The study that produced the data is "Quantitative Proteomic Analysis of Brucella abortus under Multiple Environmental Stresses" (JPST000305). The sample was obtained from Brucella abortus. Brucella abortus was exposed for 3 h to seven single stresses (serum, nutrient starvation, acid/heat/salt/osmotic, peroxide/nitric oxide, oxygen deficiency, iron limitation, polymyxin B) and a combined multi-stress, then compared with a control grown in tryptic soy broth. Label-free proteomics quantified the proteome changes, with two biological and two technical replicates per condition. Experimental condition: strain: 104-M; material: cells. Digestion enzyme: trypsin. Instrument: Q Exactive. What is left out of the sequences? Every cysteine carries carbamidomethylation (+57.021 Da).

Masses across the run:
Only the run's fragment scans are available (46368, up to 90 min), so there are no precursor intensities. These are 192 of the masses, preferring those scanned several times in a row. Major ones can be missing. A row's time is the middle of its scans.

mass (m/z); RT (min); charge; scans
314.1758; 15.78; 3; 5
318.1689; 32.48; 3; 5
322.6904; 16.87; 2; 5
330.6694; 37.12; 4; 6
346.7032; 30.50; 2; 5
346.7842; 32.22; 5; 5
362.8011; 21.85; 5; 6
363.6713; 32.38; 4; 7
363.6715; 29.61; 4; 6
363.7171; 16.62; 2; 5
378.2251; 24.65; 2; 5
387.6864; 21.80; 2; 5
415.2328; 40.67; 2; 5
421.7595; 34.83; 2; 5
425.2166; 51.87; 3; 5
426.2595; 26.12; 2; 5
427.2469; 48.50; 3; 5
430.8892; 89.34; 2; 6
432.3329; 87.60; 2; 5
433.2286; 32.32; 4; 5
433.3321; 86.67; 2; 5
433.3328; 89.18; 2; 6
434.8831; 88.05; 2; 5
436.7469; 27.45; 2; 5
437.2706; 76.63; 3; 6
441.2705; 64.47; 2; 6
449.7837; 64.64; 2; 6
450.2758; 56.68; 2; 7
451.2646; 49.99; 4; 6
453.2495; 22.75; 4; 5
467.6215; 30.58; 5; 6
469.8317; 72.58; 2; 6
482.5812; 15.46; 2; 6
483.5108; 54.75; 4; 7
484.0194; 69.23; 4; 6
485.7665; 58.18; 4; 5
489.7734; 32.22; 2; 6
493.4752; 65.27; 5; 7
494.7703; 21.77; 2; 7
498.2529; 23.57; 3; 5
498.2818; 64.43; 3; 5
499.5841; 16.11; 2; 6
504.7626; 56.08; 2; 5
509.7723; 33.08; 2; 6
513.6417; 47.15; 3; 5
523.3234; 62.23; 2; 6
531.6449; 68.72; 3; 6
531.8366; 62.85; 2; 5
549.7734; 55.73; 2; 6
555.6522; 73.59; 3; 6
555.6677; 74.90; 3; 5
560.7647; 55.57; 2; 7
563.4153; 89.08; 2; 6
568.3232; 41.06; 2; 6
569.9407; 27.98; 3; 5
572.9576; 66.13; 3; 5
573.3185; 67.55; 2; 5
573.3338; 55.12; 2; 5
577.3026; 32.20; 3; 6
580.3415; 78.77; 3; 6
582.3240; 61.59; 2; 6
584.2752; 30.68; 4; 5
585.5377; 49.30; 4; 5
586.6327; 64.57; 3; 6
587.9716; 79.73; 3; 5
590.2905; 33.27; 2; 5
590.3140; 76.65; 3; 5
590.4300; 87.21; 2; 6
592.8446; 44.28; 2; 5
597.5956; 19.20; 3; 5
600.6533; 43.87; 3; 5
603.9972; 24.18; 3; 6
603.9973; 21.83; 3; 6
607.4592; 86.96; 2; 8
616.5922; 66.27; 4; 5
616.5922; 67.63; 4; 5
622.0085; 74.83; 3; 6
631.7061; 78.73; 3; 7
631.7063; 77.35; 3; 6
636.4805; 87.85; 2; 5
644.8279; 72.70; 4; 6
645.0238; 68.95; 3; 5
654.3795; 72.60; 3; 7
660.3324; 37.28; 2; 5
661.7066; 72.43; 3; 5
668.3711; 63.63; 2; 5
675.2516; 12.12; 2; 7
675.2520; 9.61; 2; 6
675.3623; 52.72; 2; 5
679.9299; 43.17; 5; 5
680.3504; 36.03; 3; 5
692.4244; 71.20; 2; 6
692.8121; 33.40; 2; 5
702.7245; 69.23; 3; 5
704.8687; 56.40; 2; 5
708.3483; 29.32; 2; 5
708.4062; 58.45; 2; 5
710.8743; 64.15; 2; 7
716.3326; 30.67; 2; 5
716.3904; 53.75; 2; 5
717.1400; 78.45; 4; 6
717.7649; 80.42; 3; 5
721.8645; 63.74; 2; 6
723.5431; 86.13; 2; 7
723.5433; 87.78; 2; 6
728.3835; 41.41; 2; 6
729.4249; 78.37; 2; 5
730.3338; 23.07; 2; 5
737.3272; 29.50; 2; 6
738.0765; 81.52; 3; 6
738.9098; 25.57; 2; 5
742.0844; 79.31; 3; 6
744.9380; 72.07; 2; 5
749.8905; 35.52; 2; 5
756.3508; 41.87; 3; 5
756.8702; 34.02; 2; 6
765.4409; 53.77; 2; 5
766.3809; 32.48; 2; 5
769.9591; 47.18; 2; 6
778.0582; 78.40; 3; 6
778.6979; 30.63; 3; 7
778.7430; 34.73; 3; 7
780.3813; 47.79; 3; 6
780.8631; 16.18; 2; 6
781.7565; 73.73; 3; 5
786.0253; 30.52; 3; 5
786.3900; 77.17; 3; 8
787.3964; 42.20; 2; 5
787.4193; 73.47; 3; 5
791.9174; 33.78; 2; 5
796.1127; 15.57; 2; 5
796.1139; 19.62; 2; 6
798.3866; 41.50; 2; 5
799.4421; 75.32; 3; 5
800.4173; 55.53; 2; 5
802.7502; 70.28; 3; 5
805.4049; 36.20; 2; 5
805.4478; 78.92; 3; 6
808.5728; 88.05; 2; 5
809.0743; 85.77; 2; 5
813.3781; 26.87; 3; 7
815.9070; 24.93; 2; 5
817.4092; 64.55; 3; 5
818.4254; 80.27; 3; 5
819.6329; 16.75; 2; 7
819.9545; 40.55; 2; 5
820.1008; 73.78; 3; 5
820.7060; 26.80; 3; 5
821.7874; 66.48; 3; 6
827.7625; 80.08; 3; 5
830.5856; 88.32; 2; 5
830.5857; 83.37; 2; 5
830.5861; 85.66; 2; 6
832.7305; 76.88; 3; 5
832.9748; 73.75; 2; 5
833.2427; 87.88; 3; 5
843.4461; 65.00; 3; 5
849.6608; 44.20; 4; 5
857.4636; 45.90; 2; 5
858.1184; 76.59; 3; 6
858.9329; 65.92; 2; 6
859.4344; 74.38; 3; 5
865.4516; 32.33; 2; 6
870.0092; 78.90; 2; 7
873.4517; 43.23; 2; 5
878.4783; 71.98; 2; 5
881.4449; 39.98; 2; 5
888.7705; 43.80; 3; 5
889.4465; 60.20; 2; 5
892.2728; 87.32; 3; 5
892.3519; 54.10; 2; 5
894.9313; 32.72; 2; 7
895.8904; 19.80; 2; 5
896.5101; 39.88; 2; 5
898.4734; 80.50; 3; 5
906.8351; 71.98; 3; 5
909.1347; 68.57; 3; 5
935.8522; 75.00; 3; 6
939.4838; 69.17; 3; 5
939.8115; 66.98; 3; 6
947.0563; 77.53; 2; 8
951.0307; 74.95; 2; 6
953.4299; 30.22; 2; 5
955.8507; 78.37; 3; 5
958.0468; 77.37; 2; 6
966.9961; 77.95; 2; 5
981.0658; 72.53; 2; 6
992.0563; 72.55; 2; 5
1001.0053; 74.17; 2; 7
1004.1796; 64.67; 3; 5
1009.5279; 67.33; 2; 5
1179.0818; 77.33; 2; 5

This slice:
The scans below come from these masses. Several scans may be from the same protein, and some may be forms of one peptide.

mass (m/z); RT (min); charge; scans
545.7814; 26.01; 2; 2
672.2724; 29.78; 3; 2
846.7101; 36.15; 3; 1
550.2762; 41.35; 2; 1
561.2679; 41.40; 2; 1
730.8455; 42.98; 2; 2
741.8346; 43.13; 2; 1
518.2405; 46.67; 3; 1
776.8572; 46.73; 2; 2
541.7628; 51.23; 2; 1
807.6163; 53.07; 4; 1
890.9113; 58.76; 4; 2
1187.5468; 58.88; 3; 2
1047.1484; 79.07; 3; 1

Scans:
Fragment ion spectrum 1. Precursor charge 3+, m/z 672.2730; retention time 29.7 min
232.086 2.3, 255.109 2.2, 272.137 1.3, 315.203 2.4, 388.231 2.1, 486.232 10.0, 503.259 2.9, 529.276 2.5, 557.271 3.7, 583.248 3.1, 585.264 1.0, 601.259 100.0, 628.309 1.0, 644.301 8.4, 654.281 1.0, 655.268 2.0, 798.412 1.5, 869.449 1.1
Fragment matches:
315.203 y3
What it could be:
#1 ACVNCEADKDDCFDPAK 60%
Source protein: Vitamin B12-dependent ribonucleotide reductase (BruAb1_1048, Q57D87), if the peptide is right

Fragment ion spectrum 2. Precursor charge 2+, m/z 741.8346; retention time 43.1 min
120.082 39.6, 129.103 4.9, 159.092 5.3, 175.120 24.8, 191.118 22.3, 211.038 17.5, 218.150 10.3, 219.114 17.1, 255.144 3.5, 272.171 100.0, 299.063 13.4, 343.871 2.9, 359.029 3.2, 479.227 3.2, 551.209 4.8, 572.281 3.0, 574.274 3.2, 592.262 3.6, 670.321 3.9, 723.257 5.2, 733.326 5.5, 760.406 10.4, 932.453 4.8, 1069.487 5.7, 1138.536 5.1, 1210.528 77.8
Fragment matches:
159.092 imm(W)
175.120 y1
551.209 b5
592.262 y10++
723.257 b7
733.326 parent-NH3++
760.406 y6
932.453 y8
What it could be:
#1 AVENDGDWNLTAR with a sodium ion in place of a proton (+21.982 Da); the site is not settled 40%
Source protein: Vitamin B12-dependent ribonucleotide reductase (BruAb1_1048, Q57D87), if the peptide is right

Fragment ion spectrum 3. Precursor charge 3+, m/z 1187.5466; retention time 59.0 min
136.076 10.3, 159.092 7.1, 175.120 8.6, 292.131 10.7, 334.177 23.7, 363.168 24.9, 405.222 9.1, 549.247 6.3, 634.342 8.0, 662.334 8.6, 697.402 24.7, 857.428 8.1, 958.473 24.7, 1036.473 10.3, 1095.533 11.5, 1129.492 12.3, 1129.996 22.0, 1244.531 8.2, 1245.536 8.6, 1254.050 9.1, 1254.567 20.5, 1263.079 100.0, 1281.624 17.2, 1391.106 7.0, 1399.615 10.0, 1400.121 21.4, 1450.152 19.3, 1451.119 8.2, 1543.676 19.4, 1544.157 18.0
Fragment matches:
136.076 imm(Y)
159.092 imm(W)
175.120 y1
292.131 internal-GYA
334.177 b3
363.168 internal-GYAA
405.222 internal-PGLH
662.334 b6
697.402 y7
857.428 y8
958.473 y9
1036.473 b10
1095.533 y10
1129.492 y19++
1129.996 y19++ isotope
1254.050 y22-H2O++
1254.567 y22-NH3++
1263.079 y22++
1281.624 y11
1391.106 y25-NH3++
1399.615 y25++
1400.121 y25++ isotope
1450.152 y26++
What it could be:
#1 IGYAAWTSADPGLHYNTTMNDWHTCPSAGPIR 90%
Source protein: Vitamin B12-dependent ribonucleotide reductase (BruAb1_1048, Q57D87)

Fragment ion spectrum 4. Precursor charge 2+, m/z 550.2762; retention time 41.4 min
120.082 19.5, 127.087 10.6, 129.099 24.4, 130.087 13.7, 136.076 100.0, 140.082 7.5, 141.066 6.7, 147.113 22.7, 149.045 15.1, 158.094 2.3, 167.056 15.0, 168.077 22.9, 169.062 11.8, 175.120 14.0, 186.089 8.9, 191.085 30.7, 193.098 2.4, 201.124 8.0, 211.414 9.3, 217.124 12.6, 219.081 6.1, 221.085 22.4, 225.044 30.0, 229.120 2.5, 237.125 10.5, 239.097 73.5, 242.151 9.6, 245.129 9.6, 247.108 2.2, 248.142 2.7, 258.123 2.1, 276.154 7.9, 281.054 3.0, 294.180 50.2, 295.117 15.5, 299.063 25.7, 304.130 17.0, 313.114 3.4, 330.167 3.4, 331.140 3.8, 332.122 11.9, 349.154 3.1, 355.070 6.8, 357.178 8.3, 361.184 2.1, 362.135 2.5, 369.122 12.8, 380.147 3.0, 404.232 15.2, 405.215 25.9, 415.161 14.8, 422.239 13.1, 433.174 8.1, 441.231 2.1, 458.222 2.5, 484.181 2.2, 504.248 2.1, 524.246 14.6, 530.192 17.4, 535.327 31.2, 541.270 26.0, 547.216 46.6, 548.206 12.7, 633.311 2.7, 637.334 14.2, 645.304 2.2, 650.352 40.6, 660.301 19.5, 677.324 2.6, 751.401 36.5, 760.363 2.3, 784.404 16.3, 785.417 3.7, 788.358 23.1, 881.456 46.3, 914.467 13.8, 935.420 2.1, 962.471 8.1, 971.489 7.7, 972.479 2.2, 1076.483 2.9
Fragment matches:
120.082 imm(F)
130.087 y1-NH3
136.076 imm(Y)
147.113 y1
158.094 a2
168.077 b2-H2O
169.062 b2-NH3
186.089 b2
201.124 internal-DI-CO
229.120 internal-DI
242.151 internal-IQ
294.180 y2
330.167 internal-TDI
331.140 b3-H2O
332.122 b3-NH3
349.154 b3
357.178 internal-DIQ
362.135 internal-YTD-H2O
380.147 internal-YTD
404.232 y3-H2O
405.215 y3-NH3
422.239 y3
433.174 b4-NH3
504.248 internal-DIQF
535.327 y4
541.270 parent-H2O++
547.216 b5-H2O
548.206 b5-NH3
650.352 y5
660.301 b6-H2O
751.401 y6
788.358 b7-H2O
914.467 y7
935.420 b8-H2O
971.489 y8
What it could be:
#1 QGYTDIQFK 99%
Source protein: Vitamin B12-dependent ribonucleotide reductase (BruAb1_1048, Q57D87)

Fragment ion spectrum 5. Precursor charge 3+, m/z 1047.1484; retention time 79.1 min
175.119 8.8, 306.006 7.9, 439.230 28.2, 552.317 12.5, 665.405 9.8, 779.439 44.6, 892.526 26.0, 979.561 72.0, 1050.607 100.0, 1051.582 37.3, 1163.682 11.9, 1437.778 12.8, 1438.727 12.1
Fragment matches:
175.119 y1
439.230 y3
552.317 y4
665.405 y5
779.439 y6
892.526 y7
979.561 y8
1050.607 y9
1163.682 y10
1437.778 y12
What it could be:
#1 ASNPCSEYMFLDDTACNLASINLLTYR 90%
Source protein: Vitamin B12-dependent ribonucleotide reductase (BruAb1_1048, Q57D87)

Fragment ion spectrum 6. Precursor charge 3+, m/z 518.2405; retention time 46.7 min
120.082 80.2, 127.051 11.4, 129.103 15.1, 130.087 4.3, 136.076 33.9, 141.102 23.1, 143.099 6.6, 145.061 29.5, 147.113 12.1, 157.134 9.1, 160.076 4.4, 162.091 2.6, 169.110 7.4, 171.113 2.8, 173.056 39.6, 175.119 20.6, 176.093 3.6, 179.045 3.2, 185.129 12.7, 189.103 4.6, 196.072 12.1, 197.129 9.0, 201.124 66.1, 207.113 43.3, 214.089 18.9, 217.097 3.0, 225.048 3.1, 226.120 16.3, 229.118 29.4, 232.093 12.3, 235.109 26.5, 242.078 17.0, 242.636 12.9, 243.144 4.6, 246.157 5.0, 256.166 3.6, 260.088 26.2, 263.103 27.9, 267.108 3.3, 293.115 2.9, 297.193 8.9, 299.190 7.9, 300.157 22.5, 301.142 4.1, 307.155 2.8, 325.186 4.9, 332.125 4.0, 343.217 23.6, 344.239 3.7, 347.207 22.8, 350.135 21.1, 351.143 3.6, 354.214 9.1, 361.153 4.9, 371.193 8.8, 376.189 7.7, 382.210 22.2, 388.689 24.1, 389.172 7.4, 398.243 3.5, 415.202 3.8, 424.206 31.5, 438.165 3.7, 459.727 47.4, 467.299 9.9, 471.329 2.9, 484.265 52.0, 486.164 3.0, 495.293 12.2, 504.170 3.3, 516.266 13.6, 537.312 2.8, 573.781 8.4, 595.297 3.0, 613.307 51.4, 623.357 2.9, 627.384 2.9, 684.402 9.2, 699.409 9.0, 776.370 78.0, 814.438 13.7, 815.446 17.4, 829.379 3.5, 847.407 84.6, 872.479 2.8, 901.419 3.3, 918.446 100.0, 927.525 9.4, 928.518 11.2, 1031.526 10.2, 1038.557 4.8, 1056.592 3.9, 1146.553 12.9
Fragment matches:
120.082 imm(F)
136.076 imm(Y)
145.061 a2
157.134 internal-IA-CO
173.056 b2
175.119 y1
185.129 internal-IA
201.124 internal-DI-CO
207.113 internal-SF-CO
217.097 internal-SF-H2O
229.118 internal-DI
232.093 a3
235.109 internal-SF
242.078 b3-H2O
242.636 y4++
246.157 y2
256.166 internal-IAA
260.088 b3
263.103 internal-FD
267.108 internal-EH
293.115 internal-YE
300.157 internal-DIA
307.155 y5++
332.125 internal-SFD-H2O
347.207 y3
350.135 internal-SFD
371.193 internal-DIAA
376.189 internal-FDI
388.689 y6++
415.202 y7-H2O++
424.206 y7++
459.727 y8++
484.265 y4
504.170 b5-H2O
516.266 y9++
573.781 y10++
595.297 y5-H2O
613.307 y5
776.370 y6
847.407 y7
901.419 y8-NH3
918.446 y8
1031.526 y9
1146.553 y10
What it could be:
#1 DGSFDIAAYEHTAR 99%
Source protein: Vitamin B12-dependent ribonucleotide reductase (BruAb1_1048, Q57D87)

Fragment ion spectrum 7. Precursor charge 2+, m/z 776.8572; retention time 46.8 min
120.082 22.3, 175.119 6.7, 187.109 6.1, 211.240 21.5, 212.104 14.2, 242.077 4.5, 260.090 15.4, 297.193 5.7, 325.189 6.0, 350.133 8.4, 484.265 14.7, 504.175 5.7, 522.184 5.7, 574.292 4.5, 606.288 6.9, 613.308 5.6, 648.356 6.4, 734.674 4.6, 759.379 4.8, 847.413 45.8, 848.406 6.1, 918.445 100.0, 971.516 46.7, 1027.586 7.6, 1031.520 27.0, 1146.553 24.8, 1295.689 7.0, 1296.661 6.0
Same neutral mass as scan 6, at another charge and at about the same time. Shared peaks include that scan's b3, y1, y4, y5, y7, y8, y9 and y10.
Fragment matches:
120.082 imm(F)
175.119 y1
242.077 b3-H2O
260.090 b3
350.133 internal-SFD
484.265 y4
504.175 b5-H2O
522.184 b5
613.308 y5
847.413 y7
918.445 y8
1031.520 y9
1146.553 y10
What it could be:
#1 DGSFDIAAYEHTAR 99%
Source protein: Vitamin B12-dependent ribonucleotide reductase (BruAb1_1048, Q57D87)

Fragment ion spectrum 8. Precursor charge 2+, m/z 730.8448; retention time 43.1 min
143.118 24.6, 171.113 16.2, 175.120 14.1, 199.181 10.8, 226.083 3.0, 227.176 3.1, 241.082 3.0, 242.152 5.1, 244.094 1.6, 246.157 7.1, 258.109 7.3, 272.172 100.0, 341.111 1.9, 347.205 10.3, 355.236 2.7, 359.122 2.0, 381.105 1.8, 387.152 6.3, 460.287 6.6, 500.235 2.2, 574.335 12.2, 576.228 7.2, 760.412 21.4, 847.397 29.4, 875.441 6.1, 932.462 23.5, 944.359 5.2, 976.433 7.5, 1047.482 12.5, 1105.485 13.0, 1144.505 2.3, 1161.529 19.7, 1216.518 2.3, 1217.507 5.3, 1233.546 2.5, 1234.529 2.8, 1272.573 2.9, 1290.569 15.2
Fragment matches:
143.118 a2
171.113 b2
175.120 y1
226.083 internal-EN-H2O
244.094 internal-EN
246.157 y2
341.111 internal-END-H2O
347.205 y3
359.122 internal-END
460.287 y4
574.335 y5
760.412 y6
875.441 y7
932.462 y8
1047.482 y9
1144.505 y10-NH3
1161.529 y10
1272.573 y11-H2O
1290.569 y11
What it could be:
#1 AVENDGDWNLTAR 99%
Source protein: Vitamin B12-dependent ribonucleotide reductase (BruAb1_1048, Q57D87)
Probably co-isolated: ILQEEPSEFDPR [z=2] - b2 227.176, y2 272.172, b3 355.236, y7 847.397, y8 976.433, y9 1105.485, y10 1233.546

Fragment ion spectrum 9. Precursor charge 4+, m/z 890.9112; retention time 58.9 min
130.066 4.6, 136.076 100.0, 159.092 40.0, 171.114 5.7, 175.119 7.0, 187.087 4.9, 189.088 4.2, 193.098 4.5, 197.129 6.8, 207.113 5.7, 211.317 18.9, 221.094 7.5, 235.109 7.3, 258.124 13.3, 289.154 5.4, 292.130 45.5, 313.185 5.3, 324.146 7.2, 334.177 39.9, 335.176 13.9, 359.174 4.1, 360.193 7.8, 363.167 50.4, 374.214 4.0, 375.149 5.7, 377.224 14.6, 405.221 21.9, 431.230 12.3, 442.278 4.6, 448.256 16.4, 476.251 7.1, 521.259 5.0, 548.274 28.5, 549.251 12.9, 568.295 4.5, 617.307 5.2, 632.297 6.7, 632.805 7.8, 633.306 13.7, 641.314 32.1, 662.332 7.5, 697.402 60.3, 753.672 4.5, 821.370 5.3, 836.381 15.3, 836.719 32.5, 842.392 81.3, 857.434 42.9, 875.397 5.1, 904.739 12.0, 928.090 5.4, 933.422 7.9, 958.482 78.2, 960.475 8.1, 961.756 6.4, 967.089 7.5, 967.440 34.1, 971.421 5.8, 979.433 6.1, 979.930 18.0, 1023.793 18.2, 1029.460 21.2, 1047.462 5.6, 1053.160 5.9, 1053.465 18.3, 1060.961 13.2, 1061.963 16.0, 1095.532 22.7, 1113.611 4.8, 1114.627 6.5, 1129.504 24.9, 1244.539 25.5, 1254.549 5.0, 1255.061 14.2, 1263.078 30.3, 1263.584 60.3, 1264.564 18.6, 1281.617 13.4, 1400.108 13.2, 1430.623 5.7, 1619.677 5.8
The same neutral mass as scan 3, at another charge and at about the same time. The peaks in common include that scan's y1, y7, y8, y9, y10, y11, y19++ and y22++.
Fragment matches:
136.076 imm(Y)
159.092 imm(W)
171.114 b2
175.119 y1
189.088 internal-TS
193.098 internal-GY-CO
207.113 internal-YA-CO
221.094 internal-GY
235.109 internal-YA
258.124 internal-AW
292.130 internal-GYA
324.146 internal-WH
334.177 b3
359.174 internal-AWT
363.167 internal-GYAA
375.149 internal-TSAD
405.221 b4
442.278 y4
448.256 a5
476.251 b5
548.274 y10++
632.805 y11-NH3++
641.314 y11++
662.332 b6
697.402 y7
821.370 y14++
842.392 y22+++
857.434 y8
933.422 y25+++
958.482 y9
979.433 y17++
1060.961 y18++
1095.532 y10
1129.504 y19++
1263.078 y22++
1263.584 y22++ isotope
1281.617 y11
What it could be:
#1 IGYAAWTSADPGLHYNTTMNDWHTCPSAGPIR 99%
Source protein: Vitamin B12-dependent ribonucleotide reductase (BruAb1_1048, Q57D87)

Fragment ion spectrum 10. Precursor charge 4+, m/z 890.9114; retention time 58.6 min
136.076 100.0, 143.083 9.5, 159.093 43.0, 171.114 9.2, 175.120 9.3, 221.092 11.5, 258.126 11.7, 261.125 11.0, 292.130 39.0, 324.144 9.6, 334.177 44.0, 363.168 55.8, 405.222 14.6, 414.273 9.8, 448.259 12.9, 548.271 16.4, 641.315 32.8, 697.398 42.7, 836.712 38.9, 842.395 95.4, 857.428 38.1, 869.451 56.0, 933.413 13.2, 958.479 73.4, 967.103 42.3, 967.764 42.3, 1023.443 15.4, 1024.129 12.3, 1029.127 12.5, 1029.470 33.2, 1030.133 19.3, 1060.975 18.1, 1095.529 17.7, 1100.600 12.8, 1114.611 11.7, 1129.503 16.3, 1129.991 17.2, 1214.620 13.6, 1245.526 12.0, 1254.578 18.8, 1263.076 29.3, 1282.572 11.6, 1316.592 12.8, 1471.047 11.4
The same precursor as scan 9 and at about the same time. The peaks in common include that scan's y10, y10++, y11++, y18++, y19++, y22++, y22+++ and y25+++.
Fragment matches:
136.076 imm(Y)
143.083 internal-AA
159.093 imm(W)
171.114 b2
175.120 y1
221.092 internal-GY
258.126 internal-AW
292.130 internal-GYA
324.144 internal-WH
334.177 b3
363.168 internal-GYAA
405.222 internal-PGLH
548.271 y10++
641.315 y11++
697.398 y7
842.395 y22+++
857.428 y8
933.413 y25+++
958.479 y9
967.103 y26+++
1029.127 y27+++
1029.470 y27+++ isotope
1060.975 y18++
1095.529 y10
1129.503 y19++
1254.578 y22-NH3++
1263.076 y22++
What it could be:
#1 IGYAAWTSADPGLHYNTTMNDWHTCPSAGPIR 90%
Source protein: Vitamin B12-dependent ribonucleotide reductase (BruAb1_1048, Q57D87)

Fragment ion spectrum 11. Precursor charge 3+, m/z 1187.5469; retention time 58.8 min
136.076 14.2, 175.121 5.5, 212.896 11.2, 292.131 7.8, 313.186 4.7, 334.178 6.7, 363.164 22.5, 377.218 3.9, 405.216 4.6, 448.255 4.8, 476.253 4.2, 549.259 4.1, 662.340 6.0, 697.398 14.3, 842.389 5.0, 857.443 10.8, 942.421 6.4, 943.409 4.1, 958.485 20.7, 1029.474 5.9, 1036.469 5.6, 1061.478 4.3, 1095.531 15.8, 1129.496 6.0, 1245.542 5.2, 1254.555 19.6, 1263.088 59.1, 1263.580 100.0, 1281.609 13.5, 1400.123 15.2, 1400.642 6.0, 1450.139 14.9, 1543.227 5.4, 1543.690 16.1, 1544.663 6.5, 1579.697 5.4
The same precursor as scan 3 and at about the same time. Recurring here: that scan's y7, y8, y9, y10, y11, y19++, y22++ and y26++.
Fragment matches:
136.076 imm(Y)
175.121 y1
292.131 internal-GYA
334.178 b3
377.218 a4
405.216 b4
448.255 a5
476.253 b5
662.340 b6
697.398 y7
857.443 y8
958.485 y9
1036.469 b10
1095.531 y10
1129.496 y19++
1254.555 y22-NH3++
1263.088 y22++
1263.580 y22++ isotope
1281.609 y11
1450.139 y26++
1579.697 b29-H2O++
What it could be:
#1 IGYAAWTSADPGLHYNTTMNDWHTCPSAGPIR 90%
Source protein: Vitamin B12-dependent ribonucleotide reductase (BruAb1_1048, Q57D87)

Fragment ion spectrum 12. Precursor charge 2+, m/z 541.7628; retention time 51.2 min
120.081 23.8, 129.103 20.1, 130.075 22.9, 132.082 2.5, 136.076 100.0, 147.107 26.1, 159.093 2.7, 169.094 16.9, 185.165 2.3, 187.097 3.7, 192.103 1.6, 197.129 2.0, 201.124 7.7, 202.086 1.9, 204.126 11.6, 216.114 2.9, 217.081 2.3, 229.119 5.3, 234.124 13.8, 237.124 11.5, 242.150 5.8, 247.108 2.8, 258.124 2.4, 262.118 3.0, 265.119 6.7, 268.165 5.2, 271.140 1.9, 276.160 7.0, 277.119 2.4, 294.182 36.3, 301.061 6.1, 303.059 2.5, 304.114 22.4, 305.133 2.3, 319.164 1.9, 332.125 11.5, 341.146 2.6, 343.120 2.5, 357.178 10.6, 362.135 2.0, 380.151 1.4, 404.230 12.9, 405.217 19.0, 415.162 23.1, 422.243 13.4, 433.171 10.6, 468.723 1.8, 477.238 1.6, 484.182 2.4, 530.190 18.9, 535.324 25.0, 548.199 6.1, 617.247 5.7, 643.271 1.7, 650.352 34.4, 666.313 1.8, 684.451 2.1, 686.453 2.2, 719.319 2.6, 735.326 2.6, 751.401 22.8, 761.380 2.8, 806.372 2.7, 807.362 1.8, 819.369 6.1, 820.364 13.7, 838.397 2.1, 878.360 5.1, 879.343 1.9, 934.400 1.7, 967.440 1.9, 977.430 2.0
Compared with scan 4, this peptide measures about 17.03 Da lighter. Recurring here: scan 4's y2, y3, y4, y5 and y6. Shifted by that mass: that scan's b3 to 332.125.
Fragment matches:
120.081 imm(F)
129.103 y1-H2O
136.076 imm(Y)
201.124 internal-DI-CO
217.081 internal-TD
229.119 internal-DI
237.124 internal-YT-CO
242.150 internal-IQ
247.108 internal-YT-H2O
265.119 internal-YT
268.165 y4++
294.182 y2
332.125 b3
357.178 internal-DIQ
404.230 y3-H2O
405.217 y3-NH3
415.162 b4-H2O
422.243 y3
433.171 b4
477.238 y8-H2O++
530.190 b5-H2O
535.324 y4
548.199 b5
643.271 b6-H2O
650.352 y5
751.401 y6
What it could be:
#1 [Gln->pyro-Glu]-QGYTDIQFK 99%
Source protein: Vitamin B12-dependent ribonucleotide reductase (BruAb1_1048, Q57D87)

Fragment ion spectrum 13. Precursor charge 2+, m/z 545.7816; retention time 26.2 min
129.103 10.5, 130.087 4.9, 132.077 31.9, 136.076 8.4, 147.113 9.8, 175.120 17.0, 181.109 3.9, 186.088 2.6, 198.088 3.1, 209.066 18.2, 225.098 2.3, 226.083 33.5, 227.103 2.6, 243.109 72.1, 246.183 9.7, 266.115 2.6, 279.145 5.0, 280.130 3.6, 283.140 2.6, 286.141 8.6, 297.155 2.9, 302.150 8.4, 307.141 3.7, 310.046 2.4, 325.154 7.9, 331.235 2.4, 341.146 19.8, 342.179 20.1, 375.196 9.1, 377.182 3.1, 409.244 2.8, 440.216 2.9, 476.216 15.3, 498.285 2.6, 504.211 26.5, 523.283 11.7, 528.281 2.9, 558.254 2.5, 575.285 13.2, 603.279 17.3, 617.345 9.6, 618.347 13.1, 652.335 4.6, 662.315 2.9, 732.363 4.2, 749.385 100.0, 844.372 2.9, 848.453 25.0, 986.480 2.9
Fragment matches:
129.103 y1-H2O
130.087 y1-NH3
136.076 imm(Y)
147.113 y1
225.098 b2-H2O
226.083 b2-NH3
227.103 internal-PE
243.109 b2
246.183 y2
325.154 b3-NH3
341.146 internal-PEN
342.179 b3
375.196 y6++
377.182 internal-NYV
409.244 y3
440.216 internal-VPEN
504.211 internal-PENY
523.283 y4
603.279 internal-PENYV
652.335 y5
732.363 y6-NH3
749.385 y6
848.453 y7
What it could be:
#1 NQVPENYVK 99%
Source protein: Vitamin B12-dependent ribonucleotide reductase (BruAb1_1048, Q57D87)

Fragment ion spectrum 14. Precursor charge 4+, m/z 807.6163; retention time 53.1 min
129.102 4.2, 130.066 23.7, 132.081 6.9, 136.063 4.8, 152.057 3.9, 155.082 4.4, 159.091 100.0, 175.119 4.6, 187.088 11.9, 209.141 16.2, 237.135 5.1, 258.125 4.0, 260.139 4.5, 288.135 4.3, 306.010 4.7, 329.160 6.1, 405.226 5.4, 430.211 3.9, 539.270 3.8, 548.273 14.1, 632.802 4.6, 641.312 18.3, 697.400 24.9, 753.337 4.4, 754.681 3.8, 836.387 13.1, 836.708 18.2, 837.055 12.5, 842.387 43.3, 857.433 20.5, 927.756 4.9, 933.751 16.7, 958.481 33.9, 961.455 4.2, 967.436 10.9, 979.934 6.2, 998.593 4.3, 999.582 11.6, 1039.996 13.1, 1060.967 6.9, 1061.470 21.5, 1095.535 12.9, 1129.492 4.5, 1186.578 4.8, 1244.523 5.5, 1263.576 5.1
Compared with scan 9, this peptide measures about 333.18 Da lighter. Shared peaks include that scan's y8, y9, y10, y10++, y11++, y18++, y19++ and y22+++. Moved by the same mass: scan 9's b6 to 329.160 (b3 here).
Fragment matches:
155.082 internal-PG
159.091 imm(W)
175.119 y1
258.125 internal-AW
260.139 internal-WT-CO
288.135 internal-WT
329.160 b3
405.226 internal-PGLH
430.211 b4
539.270 y10-H2O++
548.273 y10++
632.802 y11-NH3++
641.312 y11++
697.400 y7
753.337 y19+++
842.387 y22+++
857.433 y8
958.481 y9
1060.967 y18++
1095.535 y10
1129.492 y19++
What it could be:
#1 AAWTSADPGLHYNTTMNDWHTCPSAGPIR 90%
Source protein: Vitamin B12-dependent ribonucleotide reductase (BruAb1_1048, Q57D87)

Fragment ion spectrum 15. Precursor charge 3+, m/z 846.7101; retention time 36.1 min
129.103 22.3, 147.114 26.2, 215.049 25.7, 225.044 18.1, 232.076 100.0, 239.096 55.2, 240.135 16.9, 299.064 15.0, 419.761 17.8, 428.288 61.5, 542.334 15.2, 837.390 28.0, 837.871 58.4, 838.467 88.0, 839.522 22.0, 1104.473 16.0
Fragment matches:
129.103 y1-H2O
147.114 y1
232.076 b2
419.761 y8++
428.288 y4
542.334 y5
1104.473 y19++
What it could be:
#1 ACVNCEADKDDCFDPAKNPALK 90%
Source protein: Vitamin B12-dependent ribonucleotide reductase (BruAb1_1048, Q57D87)

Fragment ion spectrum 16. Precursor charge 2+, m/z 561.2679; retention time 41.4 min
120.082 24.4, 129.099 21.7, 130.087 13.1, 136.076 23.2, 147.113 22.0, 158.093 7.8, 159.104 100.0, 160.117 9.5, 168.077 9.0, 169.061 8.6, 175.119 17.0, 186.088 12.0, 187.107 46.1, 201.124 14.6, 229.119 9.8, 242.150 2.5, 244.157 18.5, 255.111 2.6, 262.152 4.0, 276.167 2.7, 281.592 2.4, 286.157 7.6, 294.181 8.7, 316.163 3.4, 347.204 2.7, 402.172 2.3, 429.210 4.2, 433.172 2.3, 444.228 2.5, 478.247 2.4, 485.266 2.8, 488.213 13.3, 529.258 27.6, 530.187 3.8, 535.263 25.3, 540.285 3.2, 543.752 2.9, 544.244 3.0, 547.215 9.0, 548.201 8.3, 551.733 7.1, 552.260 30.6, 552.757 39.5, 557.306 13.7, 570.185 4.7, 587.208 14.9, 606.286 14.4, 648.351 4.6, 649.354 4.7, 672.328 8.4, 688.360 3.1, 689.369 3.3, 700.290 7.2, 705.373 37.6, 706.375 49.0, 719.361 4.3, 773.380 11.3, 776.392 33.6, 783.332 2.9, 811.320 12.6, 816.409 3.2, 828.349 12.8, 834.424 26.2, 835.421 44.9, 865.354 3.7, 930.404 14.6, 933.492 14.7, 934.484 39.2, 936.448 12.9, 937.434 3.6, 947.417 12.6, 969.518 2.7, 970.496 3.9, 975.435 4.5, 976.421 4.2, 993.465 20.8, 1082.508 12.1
Compared with scan 4, this peptide measures about 21.98 Da heavier. Shared peaks include that scan's b2, y1 and y2. Shifted by that mass: scan 4's y5 to 672.328, y6 to 773.380, y7 to 936.448, y8 to 993.465.
Fragment matches:
120.082 imm(F)
130.087 y1-NH3
136.076 imm(Y)
147.113 y1
158.093 a2
168.077 b2-H2O
169.061 b2-NH3
186.088 b2
294.181 y2
433.172 b4-NH3
552.260 parent-H2O++
552.757 parent-NH3++
570.185 b5-NH3
587.208 b5
672.328 y5
700.290 b6
773.380 y6
811.320 b7-NH3
828.349 b7
936.448 y7
993.465 y8
What it could be:
#1 QGYTDIQFK with a sodium ion in place of a proton (+21.982 Da) (unlocalised) 90%
Source protein: Vitamin B12-dependent ribonucleotide reductase (BruAb1_1048, Q57D87)

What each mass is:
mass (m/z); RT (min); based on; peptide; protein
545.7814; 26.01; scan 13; NQVPENYVK; Vitamin B12-dependent ribonucleotide reductase (Q57D87)
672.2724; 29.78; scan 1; ACVNCEADKDDCFDPAK (uncertain); Vitamin B12-dependent ribonucleotide reductase (Q57D87), if the peptide is right
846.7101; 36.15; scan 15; ACVNCEADKDDCFDPAKNPALK; Vitamin B12-dependent ribonucleotide reductase (Q57D87)
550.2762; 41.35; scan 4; QGYTDIQFK; Vitamin B12-dependent ribonucleotide reductase (Q57D87)
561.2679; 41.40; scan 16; QGYTDIQFK + a sodium ion in place of a proton (+21.982 Da) (site open); Vitamin B12-dependent ribonucleotide reductase (Q57D87)
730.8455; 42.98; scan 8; AVENDGDWNLTAR; Vitamin B12-dependent ribonucleotide reductase (Q57D87)
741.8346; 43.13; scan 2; AVENDGDWNLTAR with a sodium ion in place of a proton (+21.982 Da); the site is not settled (only a guess); Vitamin B12-dependent ribonucleotide reductase (Q57D87), if the peptide is right
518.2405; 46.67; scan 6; DGSFDIAAYEHTAR; Vitamin B12-dependent ribonucleotide reductase (Q57D87)
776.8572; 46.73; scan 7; DGSFDIAAYEHTAR; Vitamin B12-dependent ribonucleotide reductase (Q57D87)
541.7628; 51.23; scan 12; [Gln->pyro-Glu]-QGYTDIQFK; Vitamin B12-dependent ribonucleotide reductase (Q57D87)
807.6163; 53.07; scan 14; AAWTSADPGLHYNTTMNDWHTCPSAGPIR; Vitamin B12-dependent ribonucleotide reductase (Q57D87)
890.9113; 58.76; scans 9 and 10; IGYAAWTSADPGLHYNTTMNDWHTCPSAGPIR; Vitamin B12-dependent ribonucleotide reductase (Q57D87)
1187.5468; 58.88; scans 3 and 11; IGYAAWTSADPGLHYNTTMNDWHTCPSAGPIR; Vitamin B12-dependent ribonucleotide reductase (Q57D87)
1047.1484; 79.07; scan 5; ASNPCSEYMFLDDTACNLASINLLTYR; Vitamin B12-dependent ribonucleotide reductase (Q57D87)

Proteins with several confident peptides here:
- Scans 3, 4, 5, 6, 7, 8, 9, 10, 11, 12, 13, 14, 15 and 16: 8 peptides of Vitamin B12-dependent ribonucleotide reductase (BruAb1_1048, Q57D87). These scans cover residues 327-348, 357-365, 373-381, 413-425, 443-501 and 504-517 of its 1260 residues. Scans 1 and 2 may belong here too.